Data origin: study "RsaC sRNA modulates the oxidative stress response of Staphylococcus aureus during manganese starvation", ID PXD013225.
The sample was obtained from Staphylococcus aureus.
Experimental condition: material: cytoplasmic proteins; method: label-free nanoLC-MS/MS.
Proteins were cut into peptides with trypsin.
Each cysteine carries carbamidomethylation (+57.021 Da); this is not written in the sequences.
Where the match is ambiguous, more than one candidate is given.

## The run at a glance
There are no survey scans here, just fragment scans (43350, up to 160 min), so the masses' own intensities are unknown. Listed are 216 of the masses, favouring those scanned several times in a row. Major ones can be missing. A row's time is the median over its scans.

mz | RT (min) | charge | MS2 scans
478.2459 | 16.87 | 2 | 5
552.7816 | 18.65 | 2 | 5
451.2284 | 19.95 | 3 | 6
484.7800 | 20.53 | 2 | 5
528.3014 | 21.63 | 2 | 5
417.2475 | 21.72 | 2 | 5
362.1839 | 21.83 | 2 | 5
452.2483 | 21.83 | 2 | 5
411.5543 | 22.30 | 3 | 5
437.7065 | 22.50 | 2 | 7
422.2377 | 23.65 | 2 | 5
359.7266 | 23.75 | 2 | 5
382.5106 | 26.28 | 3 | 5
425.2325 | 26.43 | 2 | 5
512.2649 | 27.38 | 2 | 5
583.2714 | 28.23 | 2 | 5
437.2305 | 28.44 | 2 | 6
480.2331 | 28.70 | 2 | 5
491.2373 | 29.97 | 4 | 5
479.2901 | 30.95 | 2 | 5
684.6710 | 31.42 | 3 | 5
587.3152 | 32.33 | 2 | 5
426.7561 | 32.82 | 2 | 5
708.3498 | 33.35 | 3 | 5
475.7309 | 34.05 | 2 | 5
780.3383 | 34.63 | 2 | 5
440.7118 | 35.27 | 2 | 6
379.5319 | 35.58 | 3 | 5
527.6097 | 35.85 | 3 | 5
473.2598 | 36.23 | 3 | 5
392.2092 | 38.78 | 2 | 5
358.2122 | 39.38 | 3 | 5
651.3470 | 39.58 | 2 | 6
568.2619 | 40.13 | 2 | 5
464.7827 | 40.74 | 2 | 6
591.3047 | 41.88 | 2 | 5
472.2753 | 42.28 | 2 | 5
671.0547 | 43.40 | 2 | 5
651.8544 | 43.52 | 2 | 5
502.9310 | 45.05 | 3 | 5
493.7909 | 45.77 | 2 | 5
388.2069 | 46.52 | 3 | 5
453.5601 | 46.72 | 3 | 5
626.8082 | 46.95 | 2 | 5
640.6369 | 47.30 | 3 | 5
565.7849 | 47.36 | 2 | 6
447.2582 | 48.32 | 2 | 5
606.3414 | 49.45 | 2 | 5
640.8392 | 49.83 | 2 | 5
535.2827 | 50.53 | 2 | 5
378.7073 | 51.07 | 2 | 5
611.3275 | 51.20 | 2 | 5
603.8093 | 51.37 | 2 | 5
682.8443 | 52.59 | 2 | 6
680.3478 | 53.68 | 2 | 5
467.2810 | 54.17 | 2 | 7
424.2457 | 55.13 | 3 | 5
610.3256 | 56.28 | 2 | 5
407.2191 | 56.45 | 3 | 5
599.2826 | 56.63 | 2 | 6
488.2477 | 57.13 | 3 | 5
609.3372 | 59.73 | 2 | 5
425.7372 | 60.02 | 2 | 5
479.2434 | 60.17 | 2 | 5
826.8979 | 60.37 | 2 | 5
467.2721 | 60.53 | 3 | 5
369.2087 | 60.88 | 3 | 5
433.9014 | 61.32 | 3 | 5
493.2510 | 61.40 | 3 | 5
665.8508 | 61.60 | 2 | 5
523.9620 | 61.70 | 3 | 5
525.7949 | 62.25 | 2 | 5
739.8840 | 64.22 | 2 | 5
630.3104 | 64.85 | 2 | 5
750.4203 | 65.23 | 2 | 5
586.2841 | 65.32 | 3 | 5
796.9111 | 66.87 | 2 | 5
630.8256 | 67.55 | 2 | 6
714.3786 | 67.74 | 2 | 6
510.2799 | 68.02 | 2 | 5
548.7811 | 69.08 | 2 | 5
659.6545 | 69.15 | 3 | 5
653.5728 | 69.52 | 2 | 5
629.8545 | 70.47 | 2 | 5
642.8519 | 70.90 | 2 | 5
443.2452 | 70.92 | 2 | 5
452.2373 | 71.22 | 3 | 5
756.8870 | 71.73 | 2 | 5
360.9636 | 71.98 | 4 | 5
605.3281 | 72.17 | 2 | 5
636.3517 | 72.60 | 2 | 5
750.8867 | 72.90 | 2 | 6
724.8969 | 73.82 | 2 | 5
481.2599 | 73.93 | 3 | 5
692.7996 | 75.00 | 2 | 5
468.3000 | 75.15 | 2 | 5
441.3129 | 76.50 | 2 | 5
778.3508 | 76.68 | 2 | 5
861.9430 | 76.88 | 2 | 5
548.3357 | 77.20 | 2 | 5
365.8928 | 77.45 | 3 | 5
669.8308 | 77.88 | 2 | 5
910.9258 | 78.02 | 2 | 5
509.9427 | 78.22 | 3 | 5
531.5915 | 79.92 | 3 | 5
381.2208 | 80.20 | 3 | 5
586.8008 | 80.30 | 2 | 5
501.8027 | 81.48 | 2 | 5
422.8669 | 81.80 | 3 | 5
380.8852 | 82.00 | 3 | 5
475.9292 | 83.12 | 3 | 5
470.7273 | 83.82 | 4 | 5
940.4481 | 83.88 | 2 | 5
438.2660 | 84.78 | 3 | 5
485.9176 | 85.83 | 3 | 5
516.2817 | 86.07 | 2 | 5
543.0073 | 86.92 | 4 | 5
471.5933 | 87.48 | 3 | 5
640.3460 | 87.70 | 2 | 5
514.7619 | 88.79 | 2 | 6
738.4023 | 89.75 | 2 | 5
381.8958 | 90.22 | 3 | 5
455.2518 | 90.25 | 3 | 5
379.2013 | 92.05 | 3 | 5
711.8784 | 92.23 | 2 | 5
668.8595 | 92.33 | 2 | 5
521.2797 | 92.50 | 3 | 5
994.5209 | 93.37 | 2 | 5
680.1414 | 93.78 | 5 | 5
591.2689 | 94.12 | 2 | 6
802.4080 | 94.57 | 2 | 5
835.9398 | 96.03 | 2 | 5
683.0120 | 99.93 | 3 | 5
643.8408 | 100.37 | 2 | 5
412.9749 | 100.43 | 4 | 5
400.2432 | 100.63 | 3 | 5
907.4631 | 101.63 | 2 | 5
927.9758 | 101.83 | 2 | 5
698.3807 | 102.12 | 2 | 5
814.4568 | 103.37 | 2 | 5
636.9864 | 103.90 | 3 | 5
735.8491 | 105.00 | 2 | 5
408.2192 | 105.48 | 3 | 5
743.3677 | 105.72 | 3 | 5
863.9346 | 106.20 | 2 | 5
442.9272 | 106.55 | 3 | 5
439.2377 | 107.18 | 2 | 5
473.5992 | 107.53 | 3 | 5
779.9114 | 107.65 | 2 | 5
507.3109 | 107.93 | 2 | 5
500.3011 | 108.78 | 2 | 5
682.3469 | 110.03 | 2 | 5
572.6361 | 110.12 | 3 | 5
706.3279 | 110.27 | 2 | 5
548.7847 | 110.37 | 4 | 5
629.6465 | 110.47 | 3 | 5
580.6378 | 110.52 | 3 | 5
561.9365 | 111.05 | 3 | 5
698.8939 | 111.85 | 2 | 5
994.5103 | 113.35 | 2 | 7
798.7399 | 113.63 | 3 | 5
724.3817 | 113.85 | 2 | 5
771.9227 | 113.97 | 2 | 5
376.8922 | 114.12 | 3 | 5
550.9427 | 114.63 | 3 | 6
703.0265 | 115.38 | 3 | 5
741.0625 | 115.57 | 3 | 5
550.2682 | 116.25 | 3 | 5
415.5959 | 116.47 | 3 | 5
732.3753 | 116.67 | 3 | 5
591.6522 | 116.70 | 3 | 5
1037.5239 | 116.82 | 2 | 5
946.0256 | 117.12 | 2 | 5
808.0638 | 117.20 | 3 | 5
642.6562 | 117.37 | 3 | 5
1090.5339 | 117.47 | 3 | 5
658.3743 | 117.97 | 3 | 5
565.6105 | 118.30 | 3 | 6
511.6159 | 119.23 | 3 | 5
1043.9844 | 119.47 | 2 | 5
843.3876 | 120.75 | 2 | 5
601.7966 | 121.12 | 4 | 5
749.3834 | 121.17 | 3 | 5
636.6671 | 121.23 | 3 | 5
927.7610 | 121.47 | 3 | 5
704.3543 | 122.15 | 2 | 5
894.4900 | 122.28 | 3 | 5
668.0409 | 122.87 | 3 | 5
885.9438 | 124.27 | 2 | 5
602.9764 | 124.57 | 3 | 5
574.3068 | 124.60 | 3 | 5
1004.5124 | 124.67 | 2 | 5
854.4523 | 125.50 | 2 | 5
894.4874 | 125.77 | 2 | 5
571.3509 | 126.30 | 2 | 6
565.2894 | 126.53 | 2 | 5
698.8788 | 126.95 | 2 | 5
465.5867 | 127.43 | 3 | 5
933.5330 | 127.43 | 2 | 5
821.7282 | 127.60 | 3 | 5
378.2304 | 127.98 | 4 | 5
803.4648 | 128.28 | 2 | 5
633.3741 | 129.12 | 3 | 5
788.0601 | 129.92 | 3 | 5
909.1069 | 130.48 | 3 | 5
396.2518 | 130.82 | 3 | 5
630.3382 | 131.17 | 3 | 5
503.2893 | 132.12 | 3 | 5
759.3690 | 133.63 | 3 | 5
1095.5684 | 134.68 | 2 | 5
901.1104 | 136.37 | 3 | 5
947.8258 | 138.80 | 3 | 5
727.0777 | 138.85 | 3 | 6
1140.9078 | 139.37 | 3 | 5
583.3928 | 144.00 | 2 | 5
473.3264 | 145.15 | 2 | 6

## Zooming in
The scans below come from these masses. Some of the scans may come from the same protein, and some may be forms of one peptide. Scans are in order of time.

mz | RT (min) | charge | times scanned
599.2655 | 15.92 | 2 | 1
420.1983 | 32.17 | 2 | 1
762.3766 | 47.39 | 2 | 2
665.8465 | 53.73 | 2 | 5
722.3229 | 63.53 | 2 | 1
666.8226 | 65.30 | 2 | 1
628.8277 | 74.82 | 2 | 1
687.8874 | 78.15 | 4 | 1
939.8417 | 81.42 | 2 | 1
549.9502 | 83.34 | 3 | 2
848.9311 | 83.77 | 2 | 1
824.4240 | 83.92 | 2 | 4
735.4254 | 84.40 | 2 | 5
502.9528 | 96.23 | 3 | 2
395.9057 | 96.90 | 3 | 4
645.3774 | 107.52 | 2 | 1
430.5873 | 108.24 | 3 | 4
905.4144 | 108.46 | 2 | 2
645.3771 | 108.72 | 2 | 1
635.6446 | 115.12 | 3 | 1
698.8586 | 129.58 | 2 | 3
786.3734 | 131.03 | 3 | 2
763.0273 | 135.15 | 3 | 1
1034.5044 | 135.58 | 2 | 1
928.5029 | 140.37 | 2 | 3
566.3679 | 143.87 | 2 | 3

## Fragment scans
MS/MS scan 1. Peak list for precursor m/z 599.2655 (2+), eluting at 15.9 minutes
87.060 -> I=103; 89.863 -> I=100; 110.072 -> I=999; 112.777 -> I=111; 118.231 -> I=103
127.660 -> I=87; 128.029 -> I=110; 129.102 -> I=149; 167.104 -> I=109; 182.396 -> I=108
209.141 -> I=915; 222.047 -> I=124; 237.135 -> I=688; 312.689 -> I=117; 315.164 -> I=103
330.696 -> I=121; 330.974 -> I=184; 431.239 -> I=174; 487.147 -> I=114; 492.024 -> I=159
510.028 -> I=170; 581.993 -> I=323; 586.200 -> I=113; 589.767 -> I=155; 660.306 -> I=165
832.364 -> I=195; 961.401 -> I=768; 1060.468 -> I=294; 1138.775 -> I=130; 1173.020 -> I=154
Matched peaks: imm H (110.072), a2 (209.141), y8 (961.401), b2 (237.135), y9 (1060.468), y7 (832.364), y3 (431.239), y5 (660.306)
Peptide call: HVEGDNDQQR (very strong, 99%)
Protein: Undecaprenyl-diphosphatase (uppP, A0A068A7R6)

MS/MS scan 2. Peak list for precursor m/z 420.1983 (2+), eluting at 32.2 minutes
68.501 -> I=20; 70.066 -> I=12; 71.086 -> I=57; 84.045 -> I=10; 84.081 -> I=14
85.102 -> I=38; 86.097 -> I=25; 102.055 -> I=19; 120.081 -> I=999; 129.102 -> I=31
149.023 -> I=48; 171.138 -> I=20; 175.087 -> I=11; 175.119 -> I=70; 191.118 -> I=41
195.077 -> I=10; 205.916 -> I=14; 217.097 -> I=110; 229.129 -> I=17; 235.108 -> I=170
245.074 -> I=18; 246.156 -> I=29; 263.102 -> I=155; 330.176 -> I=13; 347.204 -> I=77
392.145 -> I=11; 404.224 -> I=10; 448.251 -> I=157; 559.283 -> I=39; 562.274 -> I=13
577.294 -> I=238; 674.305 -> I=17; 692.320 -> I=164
Matched peaks: imm F (120.081), y5 (577.294), a2 (235.108), y6 (692.320), y4 (448.251), b2 (263.102), y3 (347.204), y1 (175.119), y5-H2O (559.283), y2 (246.156), imm E (102.055), y6-H2O (674.305), y2-NH3 (229.129), y3-NH3 (330.176), b3 (392.145), imm E-H2O (84.045)
Peptide call: FDETTAR (very strong, 99%)
Protein: Coproheme decarboxylase (chdC, Q99W24)

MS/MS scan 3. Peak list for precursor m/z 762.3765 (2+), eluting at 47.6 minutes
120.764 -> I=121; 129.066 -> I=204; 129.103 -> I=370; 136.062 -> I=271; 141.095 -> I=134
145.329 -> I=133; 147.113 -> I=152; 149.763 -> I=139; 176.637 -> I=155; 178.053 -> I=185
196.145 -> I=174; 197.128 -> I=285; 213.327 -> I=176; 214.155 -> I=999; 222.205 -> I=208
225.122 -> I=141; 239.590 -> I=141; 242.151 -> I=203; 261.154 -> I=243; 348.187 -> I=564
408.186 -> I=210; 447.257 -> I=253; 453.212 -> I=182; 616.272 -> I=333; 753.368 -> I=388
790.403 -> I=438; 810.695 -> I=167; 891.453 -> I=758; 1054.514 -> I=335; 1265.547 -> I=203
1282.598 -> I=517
Matched peaks: a2 (214.155), y8 (891.453), y3 (348.187), y11 (1282.598), y7 (790.403), precursor-H2O²⁺ (753.368), y1-H2O (129.103), y9 (1054.514), b5-NH3 (616.272), y4 (447.257), y2 (261.154), b2 (242.151), b4-NH3 (453.212), y1 (147.113), b2-NH3 (225.122)
Peptide call: QINNYTSQQVSNK (very strong, 99%)
Protein: Autolysin (gad, Q8GQH4)

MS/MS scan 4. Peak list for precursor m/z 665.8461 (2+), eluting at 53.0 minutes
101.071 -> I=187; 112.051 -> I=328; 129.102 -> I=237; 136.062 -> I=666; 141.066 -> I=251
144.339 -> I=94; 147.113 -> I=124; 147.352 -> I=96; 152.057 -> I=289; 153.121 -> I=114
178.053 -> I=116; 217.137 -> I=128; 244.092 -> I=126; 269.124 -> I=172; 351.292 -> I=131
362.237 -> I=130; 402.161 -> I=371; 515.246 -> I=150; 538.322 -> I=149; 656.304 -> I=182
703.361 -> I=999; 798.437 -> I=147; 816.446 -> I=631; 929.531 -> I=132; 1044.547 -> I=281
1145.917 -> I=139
Matched peaks: y6 (703.361), y7 (816.446), b4 (402.161), y9 (1044.547), b2-H2O (141.066), y1-H2O (129.102), imm Q (101.071), b3-H2O (269.124), b5 (515.246), y7-H2O (798.437), y8 (929.531), y3 (362.237), int(QD) (244.092), y1 (147.113)
Peptide call: GTQDILPEDSKK (very strong, 99%)
Protein: Histidine--tRNA ligase (hisS, P60911)

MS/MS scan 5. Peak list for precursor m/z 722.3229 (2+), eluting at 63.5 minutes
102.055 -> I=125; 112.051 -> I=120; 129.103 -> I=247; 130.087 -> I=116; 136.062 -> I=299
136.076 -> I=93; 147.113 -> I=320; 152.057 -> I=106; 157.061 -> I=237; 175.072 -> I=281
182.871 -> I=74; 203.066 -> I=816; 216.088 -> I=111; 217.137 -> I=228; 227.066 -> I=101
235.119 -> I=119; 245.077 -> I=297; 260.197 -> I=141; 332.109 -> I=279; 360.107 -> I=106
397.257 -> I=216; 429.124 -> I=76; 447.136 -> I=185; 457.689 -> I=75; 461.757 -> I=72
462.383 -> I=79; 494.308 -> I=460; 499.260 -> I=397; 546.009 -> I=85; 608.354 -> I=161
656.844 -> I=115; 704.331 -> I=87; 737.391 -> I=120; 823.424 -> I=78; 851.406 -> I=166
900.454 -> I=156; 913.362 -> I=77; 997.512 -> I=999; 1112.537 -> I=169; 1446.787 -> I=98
Matched peaks: y8 (997.512), b2 (203.066), y4 (494.308), y8²⁺ (499.260), y1 (147.113), int(DE) (245.077), a2 (175.072), b3 (332.109), y1-H2O (129.103), y3 (397.257), b4 (447.136), y9 (1112.537), y5 (608.354), y7 (900.454), y2 (260.197), imm E (102.055), y6 (737.391), int(PH) (235.119), y1-NH3 (130.087), int(DED) (360.107), int(DE-H2O) (227.066), imm Y (136.076), b4-H2O (429.124)
Peptide call: SDEDPYENPHIK (very strong, 99%)
Protein: Coproheme decarboxylase (chdC, Q99W24)

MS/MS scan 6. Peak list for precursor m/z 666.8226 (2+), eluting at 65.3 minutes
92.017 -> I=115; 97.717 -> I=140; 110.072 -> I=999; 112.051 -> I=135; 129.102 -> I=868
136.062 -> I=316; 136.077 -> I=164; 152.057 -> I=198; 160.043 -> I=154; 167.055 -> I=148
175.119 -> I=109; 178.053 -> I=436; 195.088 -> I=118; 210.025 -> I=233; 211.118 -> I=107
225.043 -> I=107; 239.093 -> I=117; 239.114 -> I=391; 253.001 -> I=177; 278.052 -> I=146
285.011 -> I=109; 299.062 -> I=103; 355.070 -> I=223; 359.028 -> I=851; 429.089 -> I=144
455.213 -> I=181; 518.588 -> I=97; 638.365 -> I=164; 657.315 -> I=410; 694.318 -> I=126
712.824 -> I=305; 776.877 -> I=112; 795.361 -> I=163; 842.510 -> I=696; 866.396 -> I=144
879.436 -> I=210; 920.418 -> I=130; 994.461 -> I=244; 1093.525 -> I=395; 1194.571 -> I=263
Matched peaks: none made
Peptide call: no peptide assigned

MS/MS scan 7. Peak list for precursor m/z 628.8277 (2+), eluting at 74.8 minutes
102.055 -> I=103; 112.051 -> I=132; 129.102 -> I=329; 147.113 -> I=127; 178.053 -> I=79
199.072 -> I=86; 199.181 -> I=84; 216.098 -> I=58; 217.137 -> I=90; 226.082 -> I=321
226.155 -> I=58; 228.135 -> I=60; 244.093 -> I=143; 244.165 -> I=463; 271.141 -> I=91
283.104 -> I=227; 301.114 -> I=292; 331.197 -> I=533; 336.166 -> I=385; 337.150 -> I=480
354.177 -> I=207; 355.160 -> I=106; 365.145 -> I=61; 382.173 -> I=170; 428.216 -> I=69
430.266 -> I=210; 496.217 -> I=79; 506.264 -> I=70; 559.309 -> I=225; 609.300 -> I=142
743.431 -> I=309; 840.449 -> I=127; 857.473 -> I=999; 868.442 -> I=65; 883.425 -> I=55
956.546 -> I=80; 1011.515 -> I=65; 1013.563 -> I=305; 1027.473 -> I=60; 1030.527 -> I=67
Matched peaks: y8 (857.473), y3 (331.197), y2 (244.165), y1-H2O (129.102), b2-H2O (226.082), y7 (743.431), y10 (1013.563), b3 (301.114), b3-H2O (283.104), y5 (559.309), y4 (430.266), b4-H2O (382.173), b2 (244.093), b6-H2O (609.300), y8-NH3 (840.449), y1 (147.113), a1 (102.055), int(NGV) (271.141), y9 (956.546), b5-H2O (496.217), int(NLAE) (428.216), int(NL) (228.135), y2-H2O (226.155), a2 (216.098)
Peptide call: ENGVNLAEVSPK (very strong, 99%)
Protein: Dihydrolipoyllysine-residue succinyltransferase component of 2-oxoglutarate dehydrogenase complex (odhB, Q99U75)

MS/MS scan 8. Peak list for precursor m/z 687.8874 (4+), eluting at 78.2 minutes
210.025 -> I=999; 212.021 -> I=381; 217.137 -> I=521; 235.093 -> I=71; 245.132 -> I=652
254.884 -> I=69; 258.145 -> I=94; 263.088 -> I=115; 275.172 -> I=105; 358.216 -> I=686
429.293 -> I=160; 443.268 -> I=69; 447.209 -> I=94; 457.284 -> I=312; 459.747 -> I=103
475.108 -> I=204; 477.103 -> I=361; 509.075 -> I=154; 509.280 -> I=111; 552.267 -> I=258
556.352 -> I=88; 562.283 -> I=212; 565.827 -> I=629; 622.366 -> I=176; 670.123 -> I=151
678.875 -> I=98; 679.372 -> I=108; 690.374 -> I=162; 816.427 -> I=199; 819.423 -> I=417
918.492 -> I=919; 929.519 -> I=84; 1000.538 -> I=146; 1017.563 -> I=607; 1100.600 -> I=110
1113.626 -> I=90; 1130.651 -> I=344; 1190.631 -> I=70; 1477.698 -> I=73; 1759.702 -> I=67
Matched peaks: none made
Peptide call: unassigned

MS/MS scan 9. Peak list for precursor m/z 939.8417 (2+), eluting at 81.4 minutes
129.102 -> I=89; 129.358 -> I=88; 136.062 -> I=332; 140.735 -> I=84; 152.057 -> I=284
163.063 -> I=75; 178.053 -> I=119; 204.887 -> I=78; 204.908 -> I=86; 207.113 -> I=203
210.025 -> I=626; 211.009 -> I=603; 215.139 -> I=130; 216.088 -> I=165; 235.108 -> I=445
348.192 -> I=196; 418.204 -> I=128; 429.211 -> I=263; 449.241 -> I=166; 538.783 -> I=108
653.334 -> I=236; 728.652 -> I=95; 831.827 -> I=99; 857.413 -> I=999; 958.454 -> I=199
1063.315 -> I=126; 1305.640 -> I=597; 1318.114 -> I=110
Matched peaks: none made
Peptide call: unidentified

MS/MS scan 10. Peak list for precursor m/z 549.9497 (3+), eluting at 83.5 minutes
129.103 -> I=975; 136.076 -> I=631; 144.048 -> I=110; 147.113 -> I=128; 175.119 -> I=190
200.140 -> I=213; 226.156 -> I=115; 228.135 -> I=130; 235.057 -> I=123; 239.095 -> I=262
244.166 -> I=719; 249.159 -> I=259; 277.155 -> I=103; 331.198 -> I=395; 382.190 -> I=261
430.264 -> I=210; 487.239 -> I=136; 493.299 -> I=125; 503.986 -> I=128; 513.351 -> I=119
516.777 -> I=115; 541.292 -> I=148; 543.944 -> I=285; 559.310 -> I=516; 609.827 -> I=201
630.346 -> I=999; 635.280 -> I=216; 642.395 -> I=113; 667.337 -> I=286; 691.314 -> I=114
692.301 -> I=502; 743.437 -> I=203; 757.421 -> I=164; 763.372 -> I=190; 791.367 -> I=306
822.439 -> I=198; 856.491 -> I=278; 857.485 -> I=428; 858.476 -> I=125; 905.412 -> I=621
Relative to scan 7, this peptide measures about 391.19 Da heavier. The peaks in common include scan 7's y1, y2, y3, y4, y5 and y7. Moved by the same mass: that scan's b2 to 635.280 (b5 here), b3 to 692.301 (b6 here).
Matched peaks: y6 (630.346), y1-H2O (129.103), y2 (244.166), imm Y (136.076), b8 (905.412), y5 (559.310), b6 (692.301), y3 (331.198), b7 (791.367), precursor-H2O³⁺ (543.944), b5 (635.280), int(NL-CO) (200.140), y4 (430.264), y7 (743.437), a7 (763.372), int(NL) (228.135), y1 (147.113), y2-H2O (226.156)
Peptide call: YAREN(deam)GVNLAEVSPK (strong, 95%)
Protein: Dihydrolipoyllysine-residue succinyltransferase component of 2-oxoglutarate dehydrogenase complex (odhB, Q99U75)

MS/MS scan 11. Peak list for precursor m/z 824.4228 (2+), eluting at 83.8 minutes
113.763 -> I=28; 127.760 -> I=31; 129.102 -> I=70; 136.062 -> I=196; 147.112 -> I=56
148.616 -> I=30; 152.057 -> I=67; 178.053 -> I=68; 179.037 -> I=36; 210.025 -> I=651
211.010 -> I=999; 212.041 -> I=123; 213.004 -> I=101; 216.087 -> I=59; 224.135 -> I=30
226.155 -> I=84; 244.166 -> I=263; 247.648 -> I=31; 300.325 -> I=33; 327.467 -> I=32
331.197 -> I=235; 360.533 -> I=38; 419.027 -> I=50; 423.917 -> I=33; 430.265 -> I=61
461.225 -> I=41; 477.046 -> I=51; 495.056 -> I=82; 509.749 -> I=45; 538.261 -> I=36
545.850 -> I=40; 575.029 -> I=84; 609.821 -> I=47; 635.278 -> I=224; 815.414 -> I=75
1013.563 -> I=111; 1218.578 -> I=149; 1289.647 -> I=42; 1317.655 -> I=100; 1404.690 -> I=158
Same neutral mass as scan 10, in a different charge state and at about the same time. The peaks in common include that scan's b5, y1, y2, y3 and y4.
Matched peaks: y2 (244.166), y3 (331.197), b5 (635.278), b13 (1404.690), b11 (1218.578), y10 (1013.563), b12 (1317.655), y2-H2O (226.155), precursor-H2O²⁺ (815.414), y1-H2O (129.102), y4 (430.265), y1 (147.112), b9²⁺ (509.749), a12 (1289.647)
Peptide call: YAREN(deam)GVNLAEVSPK (strong, 85%)
Protein: Dihydrolipoyllysine-residue succinyltransferase component of 2-oxoglutarate dehydrogenase complex (odhB, Q99U75)

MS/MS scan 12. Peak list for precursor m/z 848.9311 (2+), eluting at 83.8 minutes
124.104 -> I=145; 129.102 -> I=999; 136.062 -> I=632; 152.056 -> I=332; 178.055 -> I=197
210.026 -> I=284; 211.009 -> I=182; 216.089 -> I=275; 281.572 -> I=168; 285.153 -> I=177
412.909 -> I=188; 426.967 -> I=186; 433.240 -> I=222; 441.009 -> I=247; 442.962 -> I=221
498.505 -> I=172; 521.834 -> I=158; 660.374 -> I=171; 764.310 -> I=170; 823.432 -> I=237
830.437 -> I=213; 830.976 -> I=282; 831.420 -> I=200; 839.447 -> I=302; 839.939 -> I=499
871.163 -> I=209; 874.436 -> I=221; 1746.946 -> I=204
Matched peaks: y1-H2O (129.102), precursor-H2O²⁺ (839.939), y7 (823.432), y4 (433.240), b9 (874.436), b3-H2O (285.153), y6 (660.374)
Peptide call: SSKSGDQAIYNITGQK (weak, 60%)
Protein: Coproheme decarboxylase (chdC, Q99W24), if the peptide is right

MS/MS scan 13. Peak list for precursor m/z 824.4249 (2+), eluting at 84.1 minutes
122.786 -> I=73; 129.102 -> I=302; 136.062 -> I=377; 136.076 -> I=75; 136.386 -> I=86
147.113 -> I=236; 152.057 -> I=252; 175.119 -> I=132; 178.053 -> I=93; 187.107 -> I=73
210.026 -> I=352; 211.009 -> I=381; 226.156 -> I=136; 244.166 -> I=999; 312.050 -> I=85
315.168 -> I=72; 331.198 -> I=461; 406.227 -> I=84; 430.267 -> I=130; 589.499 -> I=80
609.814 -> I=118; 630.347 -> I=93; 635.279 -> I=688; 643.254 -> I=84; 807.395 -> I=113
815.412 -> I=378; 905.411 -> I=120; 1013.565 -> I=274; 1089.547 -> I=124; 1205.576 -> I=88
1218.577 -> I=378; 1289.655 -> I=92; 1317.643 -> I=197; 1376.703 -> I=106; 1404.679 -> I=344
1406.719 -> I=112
Matched peaks: none made
Peptide call: unknown

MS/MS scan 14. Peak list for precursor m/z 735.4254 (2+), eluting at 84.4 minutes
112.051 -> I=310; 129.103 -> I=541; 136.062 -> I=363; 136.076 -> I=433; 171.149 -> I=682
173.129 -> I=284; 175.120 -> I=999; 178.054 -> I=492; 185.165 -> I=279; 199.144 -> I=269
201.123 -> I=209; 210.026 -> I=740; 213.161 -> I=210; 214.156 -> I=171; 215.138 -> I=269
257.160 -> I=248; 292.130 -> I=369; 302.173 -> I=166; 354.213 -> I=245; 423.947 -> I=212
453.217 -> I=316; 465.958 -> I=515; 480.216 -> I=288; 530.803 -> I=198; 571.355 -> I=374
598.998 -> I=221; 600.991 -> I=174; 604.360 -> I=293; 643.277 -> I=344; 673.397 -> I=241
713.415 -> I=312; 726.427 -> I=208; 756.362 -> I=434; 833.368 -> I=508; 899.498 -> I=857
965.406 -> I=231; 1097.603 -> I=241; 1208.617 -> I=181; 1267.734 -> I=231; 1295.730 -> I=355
Matched peaks: y1 (175.120), y9 (899.498), b5 (571.355), b13 (1295.730), a2 (173.129), y2-NH3 (257.160), y7 (673.397), b11 (1097.603), a13 (1267.734), b2 (201.123), precursor-H2O²⁺ (726.427), b3 (302.173)
Peptide call: SITLRPEGTAAVVR (strong, 90%)
Protein: Histidine--tRNA ligase (hisS, P60911)

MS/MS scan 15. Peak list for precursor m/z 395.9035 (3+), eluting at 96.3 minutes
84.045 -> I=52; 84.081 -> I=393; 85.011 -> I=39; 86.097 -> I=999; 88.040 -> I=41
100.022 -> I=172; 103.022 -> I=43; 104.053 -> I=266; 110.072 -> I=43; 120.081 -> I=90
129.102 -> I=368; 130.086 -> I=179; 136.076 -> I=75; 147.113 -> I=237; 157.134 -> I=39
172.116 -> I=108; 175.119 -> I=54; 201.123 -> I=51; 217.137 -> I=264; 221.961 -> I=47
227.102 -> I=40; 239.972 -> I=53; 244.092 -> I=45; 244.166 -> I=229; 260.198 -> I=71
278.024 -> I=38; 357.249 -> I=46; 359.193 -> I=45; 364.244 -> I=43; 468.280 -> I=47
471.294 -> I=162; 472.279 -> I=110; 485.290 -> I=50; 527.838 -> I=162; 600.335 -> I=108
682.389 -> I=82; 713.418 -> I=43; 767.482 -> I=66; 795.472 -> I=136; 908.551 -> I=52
Matched peaks: imm L/I (86.097), imm K-NH3 (84.081), y1-H2O (129.102), y1 (147.113), y2 (244.166), y1-NH3 (130.086), b4 (472.279), y5 (600.335), imm E-H2O (84.045), y4-NH3 (468.280), y3 (357.249), b3 (359.193), int(DQ) (244.092), y6 (713.418), imm D (88.040)
Peptide call: KTEILDQLPK isolated at M+1 (strong, 90%) or MLVDRPTLLK (very weak, 5%)
Protein: Uncharacterized leukocidin-like protein 2 (SA1813, Q99SN7) (or a close relative)

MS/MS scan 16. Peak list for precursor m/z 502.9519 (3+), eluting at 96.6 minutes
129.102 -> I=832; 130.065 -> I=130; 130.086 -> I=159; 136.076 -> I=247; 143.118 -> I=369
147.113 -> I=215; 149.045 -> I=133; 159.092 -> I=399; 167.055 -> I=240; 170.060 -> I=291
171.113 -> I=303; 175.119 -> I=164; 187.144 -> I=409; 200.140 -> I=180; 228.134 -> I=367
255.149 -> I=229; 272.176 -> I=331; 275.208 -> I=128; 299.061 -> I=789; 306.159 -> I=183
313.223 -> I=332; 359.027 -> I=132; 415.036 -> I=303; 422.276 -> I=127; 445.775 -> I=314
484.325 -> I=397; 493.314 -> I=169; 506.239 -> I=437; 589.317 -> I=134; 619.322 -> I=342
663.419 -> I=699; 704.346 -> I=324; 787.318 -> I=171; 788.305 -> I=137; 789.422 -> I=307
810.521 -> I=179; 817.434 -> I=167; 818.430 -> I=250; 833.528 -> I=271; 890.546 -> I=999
Matched peaks: y4 (484.325), imm Y (136.076), y7 (810.521), y1 (175.119)
Peptide call: KYNQYPTKPVIR (strong, 90%)
Protein: Dihydrolipoyllysine-residue succinyltransferase component of 2-oxoglutarate dehydrogenase complex (odhB, Q99U75)

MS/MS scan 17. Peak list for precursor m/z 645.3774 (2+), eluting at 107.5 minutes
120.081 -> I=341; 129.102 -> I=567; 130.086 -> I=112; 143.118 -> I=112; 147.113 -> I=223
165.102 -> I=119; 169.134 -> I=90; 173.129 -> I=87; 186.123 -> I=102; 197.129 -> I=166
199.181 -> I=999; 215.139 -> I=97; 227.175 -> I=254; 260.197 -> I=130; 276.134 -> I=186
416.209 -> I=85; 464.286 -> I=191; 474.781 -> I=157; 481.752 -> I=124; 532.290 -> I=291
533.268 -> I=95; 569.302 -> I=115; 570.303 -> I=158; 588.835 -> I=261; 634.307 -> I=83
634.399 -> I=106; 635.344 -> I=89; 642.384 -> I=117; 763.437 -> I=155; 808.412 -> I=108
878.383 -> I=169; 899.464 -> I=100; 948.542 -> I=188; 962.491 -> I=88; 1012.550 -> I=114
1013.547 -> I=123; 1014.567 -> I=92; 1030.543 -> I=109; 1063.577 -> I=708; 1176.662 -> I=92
Matched peaks: a2 (199.181), y10 (1063.577), y1-H2O (129.102), imm F (120.081), y10²⁺ (532.290), y11²⁺ (588.835), b2 (227.175), y1 (147.113), y4 (464.286), y9 (948.542), y9²⁺ (474.781), y7 (763.437), y2 (260.197), b10-NH3 (1013.547), b10-H2O (1012.550), y1-NH3 (130.086), b10 (1030.543), y6 (634.399), int(GK) (186.123), y11 (1176.662)
Peptide call: IIDGKEAVGFLK (very strong, 99%)
Protein: Dihydrolipoyllysine-residue succinyltransferase component of 2-oxoglutarate dehydrogenase complex (odhB, Q99U75)

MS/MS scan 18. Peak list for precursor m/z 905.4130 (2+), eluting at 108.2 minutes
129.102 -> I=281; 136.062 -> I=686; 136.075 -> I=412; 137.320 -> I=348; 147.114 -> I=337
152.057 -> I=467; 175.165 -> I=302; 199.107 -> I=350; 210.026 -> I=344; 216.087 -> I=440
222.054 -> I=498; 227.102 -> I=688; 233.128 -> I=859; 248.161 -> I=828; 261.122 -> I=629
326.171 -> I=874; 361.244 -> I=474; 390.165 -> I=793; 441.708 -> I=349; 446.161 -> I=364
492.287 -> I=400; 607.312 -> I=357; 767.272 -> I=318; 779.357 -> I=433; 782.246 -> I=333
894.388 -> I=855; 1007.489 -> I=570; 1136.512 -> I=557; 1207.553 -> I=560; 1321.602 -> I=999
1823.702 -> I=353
Matched peaks: y12 (1321.602), int(PEV) (326.171), a2 (233.128), y8 (894.388), y2 (248.161), b3 (390.165), int(PE) (227.102), b2 (261.122), y9 (1007.489), y11 (1207.553), y10 (1136.512), y3 (361.244), y7 (779.357), imm Y (136.075), y4 (492.287), y5 (607.312), int(PE-CO) (199.107), y1 (147.114), y1-H2O (129.102)
Peptide call: YPEVNAEIDGDDMITK (very strong, 99%)
Protein: Dihydrolipoyllysine-residue succinyltransferase component of 2-oxoglutarate dehydrogenase complex (odhB, Q99U75)

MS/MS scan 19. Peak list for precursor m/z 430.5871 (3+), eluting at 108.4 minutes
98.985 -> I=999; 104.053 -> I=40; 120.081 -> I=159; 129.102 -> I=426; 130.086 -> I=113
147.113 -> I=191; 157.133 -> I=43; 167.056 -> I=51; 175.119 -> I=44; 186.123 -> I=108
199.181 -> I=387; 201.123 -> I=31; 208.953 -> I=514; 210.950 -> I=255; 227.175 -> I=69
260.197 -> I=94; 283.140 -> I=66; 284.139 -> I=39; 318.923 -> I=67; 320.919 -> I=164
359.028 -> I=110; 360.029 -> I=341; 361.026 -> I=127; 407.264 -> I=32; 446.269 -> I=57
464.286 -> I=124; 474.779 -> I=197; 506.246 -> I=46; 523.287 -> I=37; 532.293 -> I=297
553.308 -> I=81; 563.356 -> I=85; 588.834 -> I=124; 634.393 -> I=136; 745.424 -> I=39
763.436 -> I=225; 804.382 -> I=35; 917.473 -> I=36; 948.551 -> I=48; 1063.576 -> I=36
Same neutral mass as scan 17, at another charge. Shared peaks include scan 17's y4, y6, y7, y9, y9²⁺, y10, y10²⁺ and y11²⁺.
Matched peaks: y1-H2O (129.102), a2 (199.181), y10²⁺ (532.293), y7 (763.436), y9²⁺ (474.779), y1 (147.113), imm F (120.081), y6 (634.393), y4 (464.286), y11²⁺ (588.834), y1-NH3 (130.086), int(GK) (186.123), y2 (260.197), y5 (563.356), b2 (227.175), y8²⁺ (446.269), y9 (948.551), y7-H2O (745.424), y10-H2O²⁺ (523.287), y10 (1063.576), y3 (407.264)
Peptide call: IIDGKEAVGFLK (very strong, 99%)
Protein: Dihydrolipoyllysine-residue succinyltransferase component of 2-oxoglutarate dehydrogenase complex (odhB, Q99U75)

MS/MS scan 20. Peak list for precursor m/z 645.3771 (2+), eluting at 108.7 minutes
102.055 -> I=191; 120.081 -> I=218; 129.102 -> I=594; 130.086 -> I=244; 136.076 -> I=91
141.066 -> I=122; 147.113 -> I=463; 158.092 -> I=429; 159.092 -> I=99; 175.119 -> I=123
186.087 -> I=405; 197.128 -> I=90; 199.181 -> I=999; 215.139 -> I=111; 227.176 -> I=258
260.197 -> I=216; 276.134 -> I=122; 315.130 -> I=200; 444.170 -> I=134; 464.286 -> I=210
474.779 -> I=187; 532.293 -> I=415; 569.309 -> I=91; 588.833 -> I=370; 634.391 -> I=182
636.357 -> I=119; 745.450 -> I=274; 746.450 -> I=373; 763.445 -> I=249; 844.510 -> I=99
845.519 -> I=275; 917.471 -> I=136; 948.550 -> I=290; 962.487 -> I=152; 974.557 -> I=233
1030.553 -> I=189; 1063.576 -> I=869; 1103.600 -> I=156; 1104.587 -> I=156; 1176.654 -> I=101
Same neutral mass as scan 19, in a different charge state and at about the same time. Recurring here: scan 19's y2, y4, y6, y9, y9²⁺, y10, y10²⁺ and y11²⁺.
Matched peaks: a2 (199.181), y10 (1063.576), y1-H2O (129.102), y1 (147.113), y10²⁺ (532.293), y11²⁺ (588.833), y9 (948.550), b2 (227.176), y1-NH3 (130.086), imm F (120.081), y2 (260.197), y4 (464.286), imm E (102.055), b10 (1030.553), y9²⁺ (474.779), y6 (634.391), y11 (1176.654)
Peptide call: IIDGKEAVGFLK (very strong, 99%)
Protein: Dihydrolipoyllysine-residue succinyltransferase component of 2-oxoglutarate dehydrogenase complex (odhB, Q99U75)
Probably mixed in: NAEEVGLSDIIK (2+, m/z 644.34): b2 (186.087), b3 (315.130), b4 (444.170), y7 (745.450), y8 (844.510)

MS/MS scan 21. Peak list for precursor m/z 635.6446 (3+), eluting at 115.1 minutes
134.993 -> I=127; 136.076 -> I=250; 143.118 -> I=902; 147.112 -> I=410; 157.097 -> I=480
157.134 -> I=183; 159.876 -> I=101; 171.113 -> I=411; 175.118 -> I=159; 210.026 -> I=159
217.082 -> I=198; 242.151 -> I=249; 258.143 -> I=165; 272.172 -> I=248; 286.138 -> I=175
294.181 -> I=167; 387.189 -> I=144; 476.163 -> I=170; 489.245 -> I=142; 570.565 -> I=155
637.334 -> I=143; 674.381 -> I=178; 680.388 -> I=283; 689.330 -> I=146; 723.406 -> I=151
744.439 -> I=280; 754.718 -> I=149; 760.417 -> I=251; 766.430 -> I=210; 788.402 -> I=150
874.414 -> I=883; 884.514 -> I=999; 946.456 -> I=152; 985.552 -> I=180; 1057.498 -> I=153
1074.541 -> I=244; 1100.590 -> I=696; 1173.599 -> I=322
Matched peaks: y15²⁺ (874.414), b2 (157.097), y1 (147.112), y9 (1173.599), imm Y (136.076), y8 (1074.541), y2 (294.181), y8-NH3 (1057.498), y7 (946.456), y13²⁺ (788.402), y5 (689.330)
Peptide call: GVGDSTDVVQKEMYTFK isolated at M+1 (very strong, 99%)
Protein: Histidine--tRNA ligase (hisS, P60911)

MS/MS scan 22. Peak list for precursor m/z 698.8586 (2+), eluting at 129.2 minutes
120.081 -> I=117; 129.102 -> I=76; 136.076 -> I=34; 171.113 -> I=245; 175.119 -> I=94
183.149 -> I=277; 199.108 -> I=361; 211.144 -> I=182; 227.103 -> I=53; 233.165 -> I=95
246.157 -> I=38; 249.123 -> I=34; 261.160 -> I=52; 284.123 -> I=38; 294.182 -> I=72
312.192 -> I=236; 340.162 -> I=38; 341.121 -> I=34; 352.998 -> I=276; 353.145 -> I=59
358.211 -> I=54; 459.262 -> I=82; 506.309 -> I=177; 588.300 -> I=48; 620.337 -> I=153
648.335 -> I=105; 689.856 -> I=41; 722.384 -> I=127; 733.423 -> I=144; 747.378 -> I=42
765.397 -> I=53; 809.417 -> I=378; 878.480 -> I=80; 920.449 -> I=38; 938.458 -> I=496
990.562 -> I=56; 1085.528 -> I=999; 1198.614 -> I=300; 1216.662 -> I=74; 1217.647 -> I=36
Matched peaks: y9 (1085.528), y8 (938.458), y7 (809.417), b2 (199.108), y10 (1198.614), int(PI-CO) (183.149), a2 (171.113), b3 (312.192), int(PI) (211.144), y4 (506.309), y6 (722.384), imm F (120.081), y11²⁺ (648.335), int(IF-CO) (233.165), y1 (175.119), b4 (459.262), b3-H2O (294.182), int(PIF) (358.211), int(IF) (261.160), b5 (588.300), precursor-H2O²⁺ (689.856), y2 (246.157), y8-H2O (920.449)
Peptide call: TPIFESTDLFAR (very strong, 99%)
Protein: Histidine--tRNA ligase (hisS, P60911)
Probably mixed in: THTPLSQLPEGSIIGTSSLR (3+, m/z 698.71): b3 (340.162), y6 (620.337), y7 (733.423), b8 (878.480), y10 (990.562), y12 (1216.662)

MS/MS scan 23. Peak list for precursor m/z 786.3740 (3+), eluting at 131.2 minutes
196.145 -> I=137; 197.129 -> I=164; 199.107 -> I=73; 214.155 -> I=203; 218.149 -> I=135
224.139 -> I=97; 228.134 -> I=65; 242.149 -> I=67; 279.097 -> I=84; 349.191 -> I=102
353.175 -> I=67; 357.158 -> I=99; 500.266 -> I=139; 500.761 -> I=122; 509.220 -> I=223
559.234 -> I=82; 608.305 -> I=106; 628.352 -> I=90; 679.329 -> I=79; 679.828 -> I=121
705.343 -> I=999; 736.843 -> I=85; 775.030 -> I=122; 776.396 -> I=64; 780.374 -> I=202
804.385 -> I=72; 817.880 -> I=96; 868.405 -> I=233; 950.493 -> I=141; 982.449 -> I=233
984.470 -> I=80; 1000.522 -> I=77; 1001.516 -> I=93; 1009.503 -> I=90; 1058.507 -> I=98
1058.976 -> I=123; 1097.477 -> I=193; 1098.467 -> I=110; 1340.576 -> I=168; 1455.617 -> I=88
Matched peaks: none made
Peptide call: not identified

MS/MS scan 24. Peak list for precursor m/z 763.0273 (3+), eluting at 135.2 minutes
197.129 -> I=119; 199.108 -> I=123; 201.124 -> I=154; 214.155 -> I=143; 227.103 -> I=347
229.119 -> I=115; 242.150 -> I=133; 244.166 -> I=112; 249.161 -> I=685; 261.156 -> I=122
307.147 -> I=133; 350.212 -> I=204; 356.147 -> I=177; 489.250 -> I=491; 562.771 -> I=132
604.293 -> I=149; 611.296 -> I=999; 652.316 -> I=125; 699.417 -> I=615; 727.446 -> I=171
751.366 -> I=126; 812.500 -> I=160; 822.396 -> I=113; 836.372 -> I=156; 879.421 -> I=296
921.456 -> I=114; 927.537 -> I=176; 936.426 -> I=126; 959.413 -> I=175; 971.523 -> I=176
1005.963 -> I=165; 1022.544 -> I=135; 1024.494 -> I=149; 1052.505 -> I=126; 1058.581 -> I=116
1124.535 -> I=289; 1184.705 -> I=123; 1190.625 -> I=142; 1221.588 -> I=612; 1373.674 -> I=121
Matched peaks: a2 (249.161), y4 (489.250), y7 (959.413), y16²⁺ (1005.963), y13²⁺ (836.372), b9 (1052.505), y5 (652.316), y2 (261.156)
Peptide call: LYPELPHSDYICFYPMNK (strong, 90%)
Protein: Coproheme decarboxylase (chdC, Q99W24)

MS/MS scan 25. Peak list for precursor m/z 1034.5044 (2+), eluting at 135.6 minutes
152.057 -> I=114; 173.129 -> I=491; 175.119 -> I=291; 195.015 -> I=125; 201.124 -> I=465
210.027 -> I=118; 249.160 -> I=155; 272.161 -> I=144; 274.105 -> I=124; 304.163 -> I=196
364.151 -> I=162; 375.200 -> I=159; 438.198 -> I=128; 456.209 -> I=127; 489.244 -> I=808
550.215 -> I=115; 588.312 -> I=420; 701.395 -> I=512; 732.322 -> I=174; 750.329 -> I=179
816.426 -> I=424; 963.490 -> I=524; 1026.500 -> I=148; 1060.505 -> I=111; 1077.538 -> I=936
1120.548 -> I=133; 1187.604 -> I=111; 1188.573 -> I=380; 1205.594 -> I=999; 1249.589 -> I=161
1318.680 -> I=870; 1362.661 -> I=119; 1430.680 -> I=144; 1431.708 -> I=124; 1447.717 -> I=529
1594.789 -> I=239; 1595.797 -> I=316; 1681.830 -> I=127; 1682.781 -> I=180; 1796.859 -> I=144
Matched peaks: y10 (1205.594), y9 (1077.538), y11 (1318.680), y4 (489.244), y12 (1447.717), y8 (963.490), y6 (701.395), a2 (173.129), b2 (201.124), y7 (816.426), y5 (588.312), y10-NH3 (1188.573), y13 iso1 (1595.797), y1 (175.119), y13 (1594.789), y2 (304.163), b7 (750.329), b7-H2O (732.322), int(SFE) (364.151), y3 (375.200), b3 (272.161), y15 (1796.859), b5-H2O (456.209), y14 (1681.830), int(ADS) (274.105), y9-NH3 (1060.505)
Peptide call: SLADSFELQNFDLVNAER (weak, 50%) or SLADSFELQNFDIVNAER (weak, 50%)
Protein: CAP domain-containing protein (JX572_06385, A0A8A7XIF5)

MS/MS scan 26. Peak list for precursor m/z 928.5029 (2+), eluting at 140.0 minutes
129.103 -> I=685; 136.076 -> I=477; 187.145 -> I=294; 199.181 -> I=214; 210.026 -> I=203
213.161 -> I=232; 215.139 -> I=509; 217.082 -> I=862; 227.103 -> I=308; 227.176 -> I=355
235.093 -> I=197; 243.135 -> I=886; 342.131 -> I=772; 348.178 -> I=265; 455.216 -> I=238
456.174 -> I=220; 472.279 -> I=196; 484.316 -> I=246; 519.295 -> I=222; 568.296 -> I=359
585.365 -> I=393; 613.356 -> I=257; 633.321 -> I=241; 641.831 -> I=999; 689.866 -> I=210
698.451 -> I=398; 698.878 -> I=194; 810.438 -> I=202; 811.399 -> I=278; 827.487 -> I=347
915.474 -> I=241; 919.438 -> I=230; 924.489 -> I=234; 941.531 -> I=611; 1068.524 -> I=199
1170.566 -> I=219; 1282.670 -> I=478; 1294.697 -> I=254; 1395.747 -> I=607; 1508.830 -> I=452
Matched peaks: b11²⁺ (641.831), int(EL) (243.135), y2-H2O (217.082), int(PED) (342.131), b8 (941.531), b12 (1395.747), b2 (215.139), b11 (1282.670), b13 (1508.830), b6 (698.451), b5 (585.365), int(LI) (227.176), b7 (827.487), int(PE) (227.103), a2 (187.145), y3 (348.178), int(IKEL) (484.316), b11-NH3²⁺ (633.321), y8 (915.474), int(PEDL) (455.216), int(NPED) (456.174), int(LI-CO) (199.181), b12-NH3²⁺ (689.866), y2 (235.093), b4 (472.279)
Peptide call: TIKELIENPEDLLLES (very strong, 99%)
Protein: Dihydrolipoyllysine-residue succinyltransferase component of 2-oxoglutarate dehydrogenase complex (odhB, Q99U75)

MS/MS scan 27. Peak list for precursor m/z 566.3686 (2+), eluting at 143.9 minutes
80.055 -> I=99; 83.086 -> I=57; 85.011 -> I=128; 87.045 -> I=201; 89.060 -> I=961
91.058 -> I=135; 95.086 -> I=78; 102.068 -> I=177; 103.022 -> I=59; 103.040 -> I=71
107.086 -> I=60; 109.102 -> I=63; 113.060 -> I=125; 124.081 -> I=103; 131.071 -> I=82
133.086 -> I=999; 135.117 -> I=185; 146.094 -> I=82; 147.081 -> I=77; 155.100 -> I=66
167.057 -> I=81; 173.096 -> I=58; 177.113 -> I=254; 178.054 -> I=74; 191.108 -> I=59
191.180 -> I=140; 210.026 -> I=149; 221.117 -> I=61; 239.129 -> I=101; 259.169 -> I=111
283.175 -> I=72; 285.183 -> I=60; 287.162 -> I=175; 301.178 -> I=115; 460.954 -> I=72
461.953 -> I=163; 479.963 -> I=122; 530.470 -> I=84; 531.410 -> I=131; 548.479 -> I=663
Matched peaks: none made
Peptide call: unidentified

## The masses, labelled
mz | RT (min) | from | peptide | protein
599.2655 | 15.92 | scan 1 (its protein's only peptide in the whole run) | HVEGDNDQQR | uppP (rests on one peptide)
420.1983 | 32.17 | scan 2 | FDETTAR | chdC
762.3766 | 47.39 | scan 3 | QINNYTSQQVSNK | gad
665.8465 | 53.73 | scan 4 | GTQDILPEDSKK | hisS
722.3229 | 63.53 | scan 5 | SDEDPYENPHIK | chdC
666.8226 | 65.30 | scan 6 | no label | -
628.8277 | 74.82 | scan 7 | ENGVNLAEVSPK | odhB
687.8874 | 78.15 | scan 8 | no label | -
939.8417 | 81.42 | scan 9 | no label | -
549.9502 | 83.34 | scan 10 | YAREN(deam)GVNLAEVSPK | odhB
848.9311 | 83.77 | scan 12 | SSKSGDQAIYNITGQK (uncertain) | chdC, if the peptide is right
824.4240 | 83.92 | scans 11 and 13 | YAREN(deam)GVNLAEVSPK | odhB
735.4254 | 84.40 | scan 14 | SITLRPEGTAAVVR | hisS
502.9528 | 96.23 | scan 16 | KYNQYPTKPVIR | odhB
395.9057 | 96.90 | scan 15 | KTEILDQLPK isolated at M+1 | SA1813 (or a close relative)
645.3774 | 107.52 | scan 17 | IIDGKEAVGFLK | odhB
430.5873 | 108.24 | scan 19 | IIDGKEAVGFLK | odhB
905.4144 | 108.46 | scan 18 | YPEVNAEIDGDDMITK | odhB
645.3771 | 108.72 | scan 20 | IIDGKEAVGFLK | odhB
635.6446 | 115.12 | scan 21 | GVGDSTDVVQKEMYTFK isolated at M+1 | hisS
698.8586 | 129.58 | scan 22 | TPIFESTDLFAR | hisS
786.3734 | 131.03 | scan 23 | no label | -
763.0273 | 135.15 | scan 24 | LYPELPHSDYICFYPMNK | chdC
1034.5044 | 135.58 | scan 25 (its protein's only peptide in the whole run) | SLADSFELQNFDLVNAER (I or L uncertain) | CAP domain-containing protein (A0A8A7XIF5) (rests on one peptide)
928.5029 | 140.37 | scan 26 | TIKELIENPEDLLLES | odhB
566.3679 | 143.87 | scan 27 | no label | -

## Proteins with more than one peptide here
- Scans 2, 5 and 24: 3 peptides of Coproheme decarboxylase (chdC, Q99W24). These scans cover residues 118-129, 132-149 and 219-225 of its 250 residues. Scan 12 may belong here too.
- Scans 4, 14, 21 and 22: 4 peptides of Histidine--tRNA ligase (hisS, P60911). These scans cover residues 7-18, 40-68 and 74-87 of its 420 residues.
- Scans 7, 10, 11, 16, 17, 18, 19, 20 and 26: 6 peptides of Dihydrolipoyllysine-residue succinyltransferase component of 2-oxoglutarate dehydrogenase complex (odhB, Q99U75). These scans cover residues 135-149, 182-193, 265-280 and 395-422 of its 422 residues.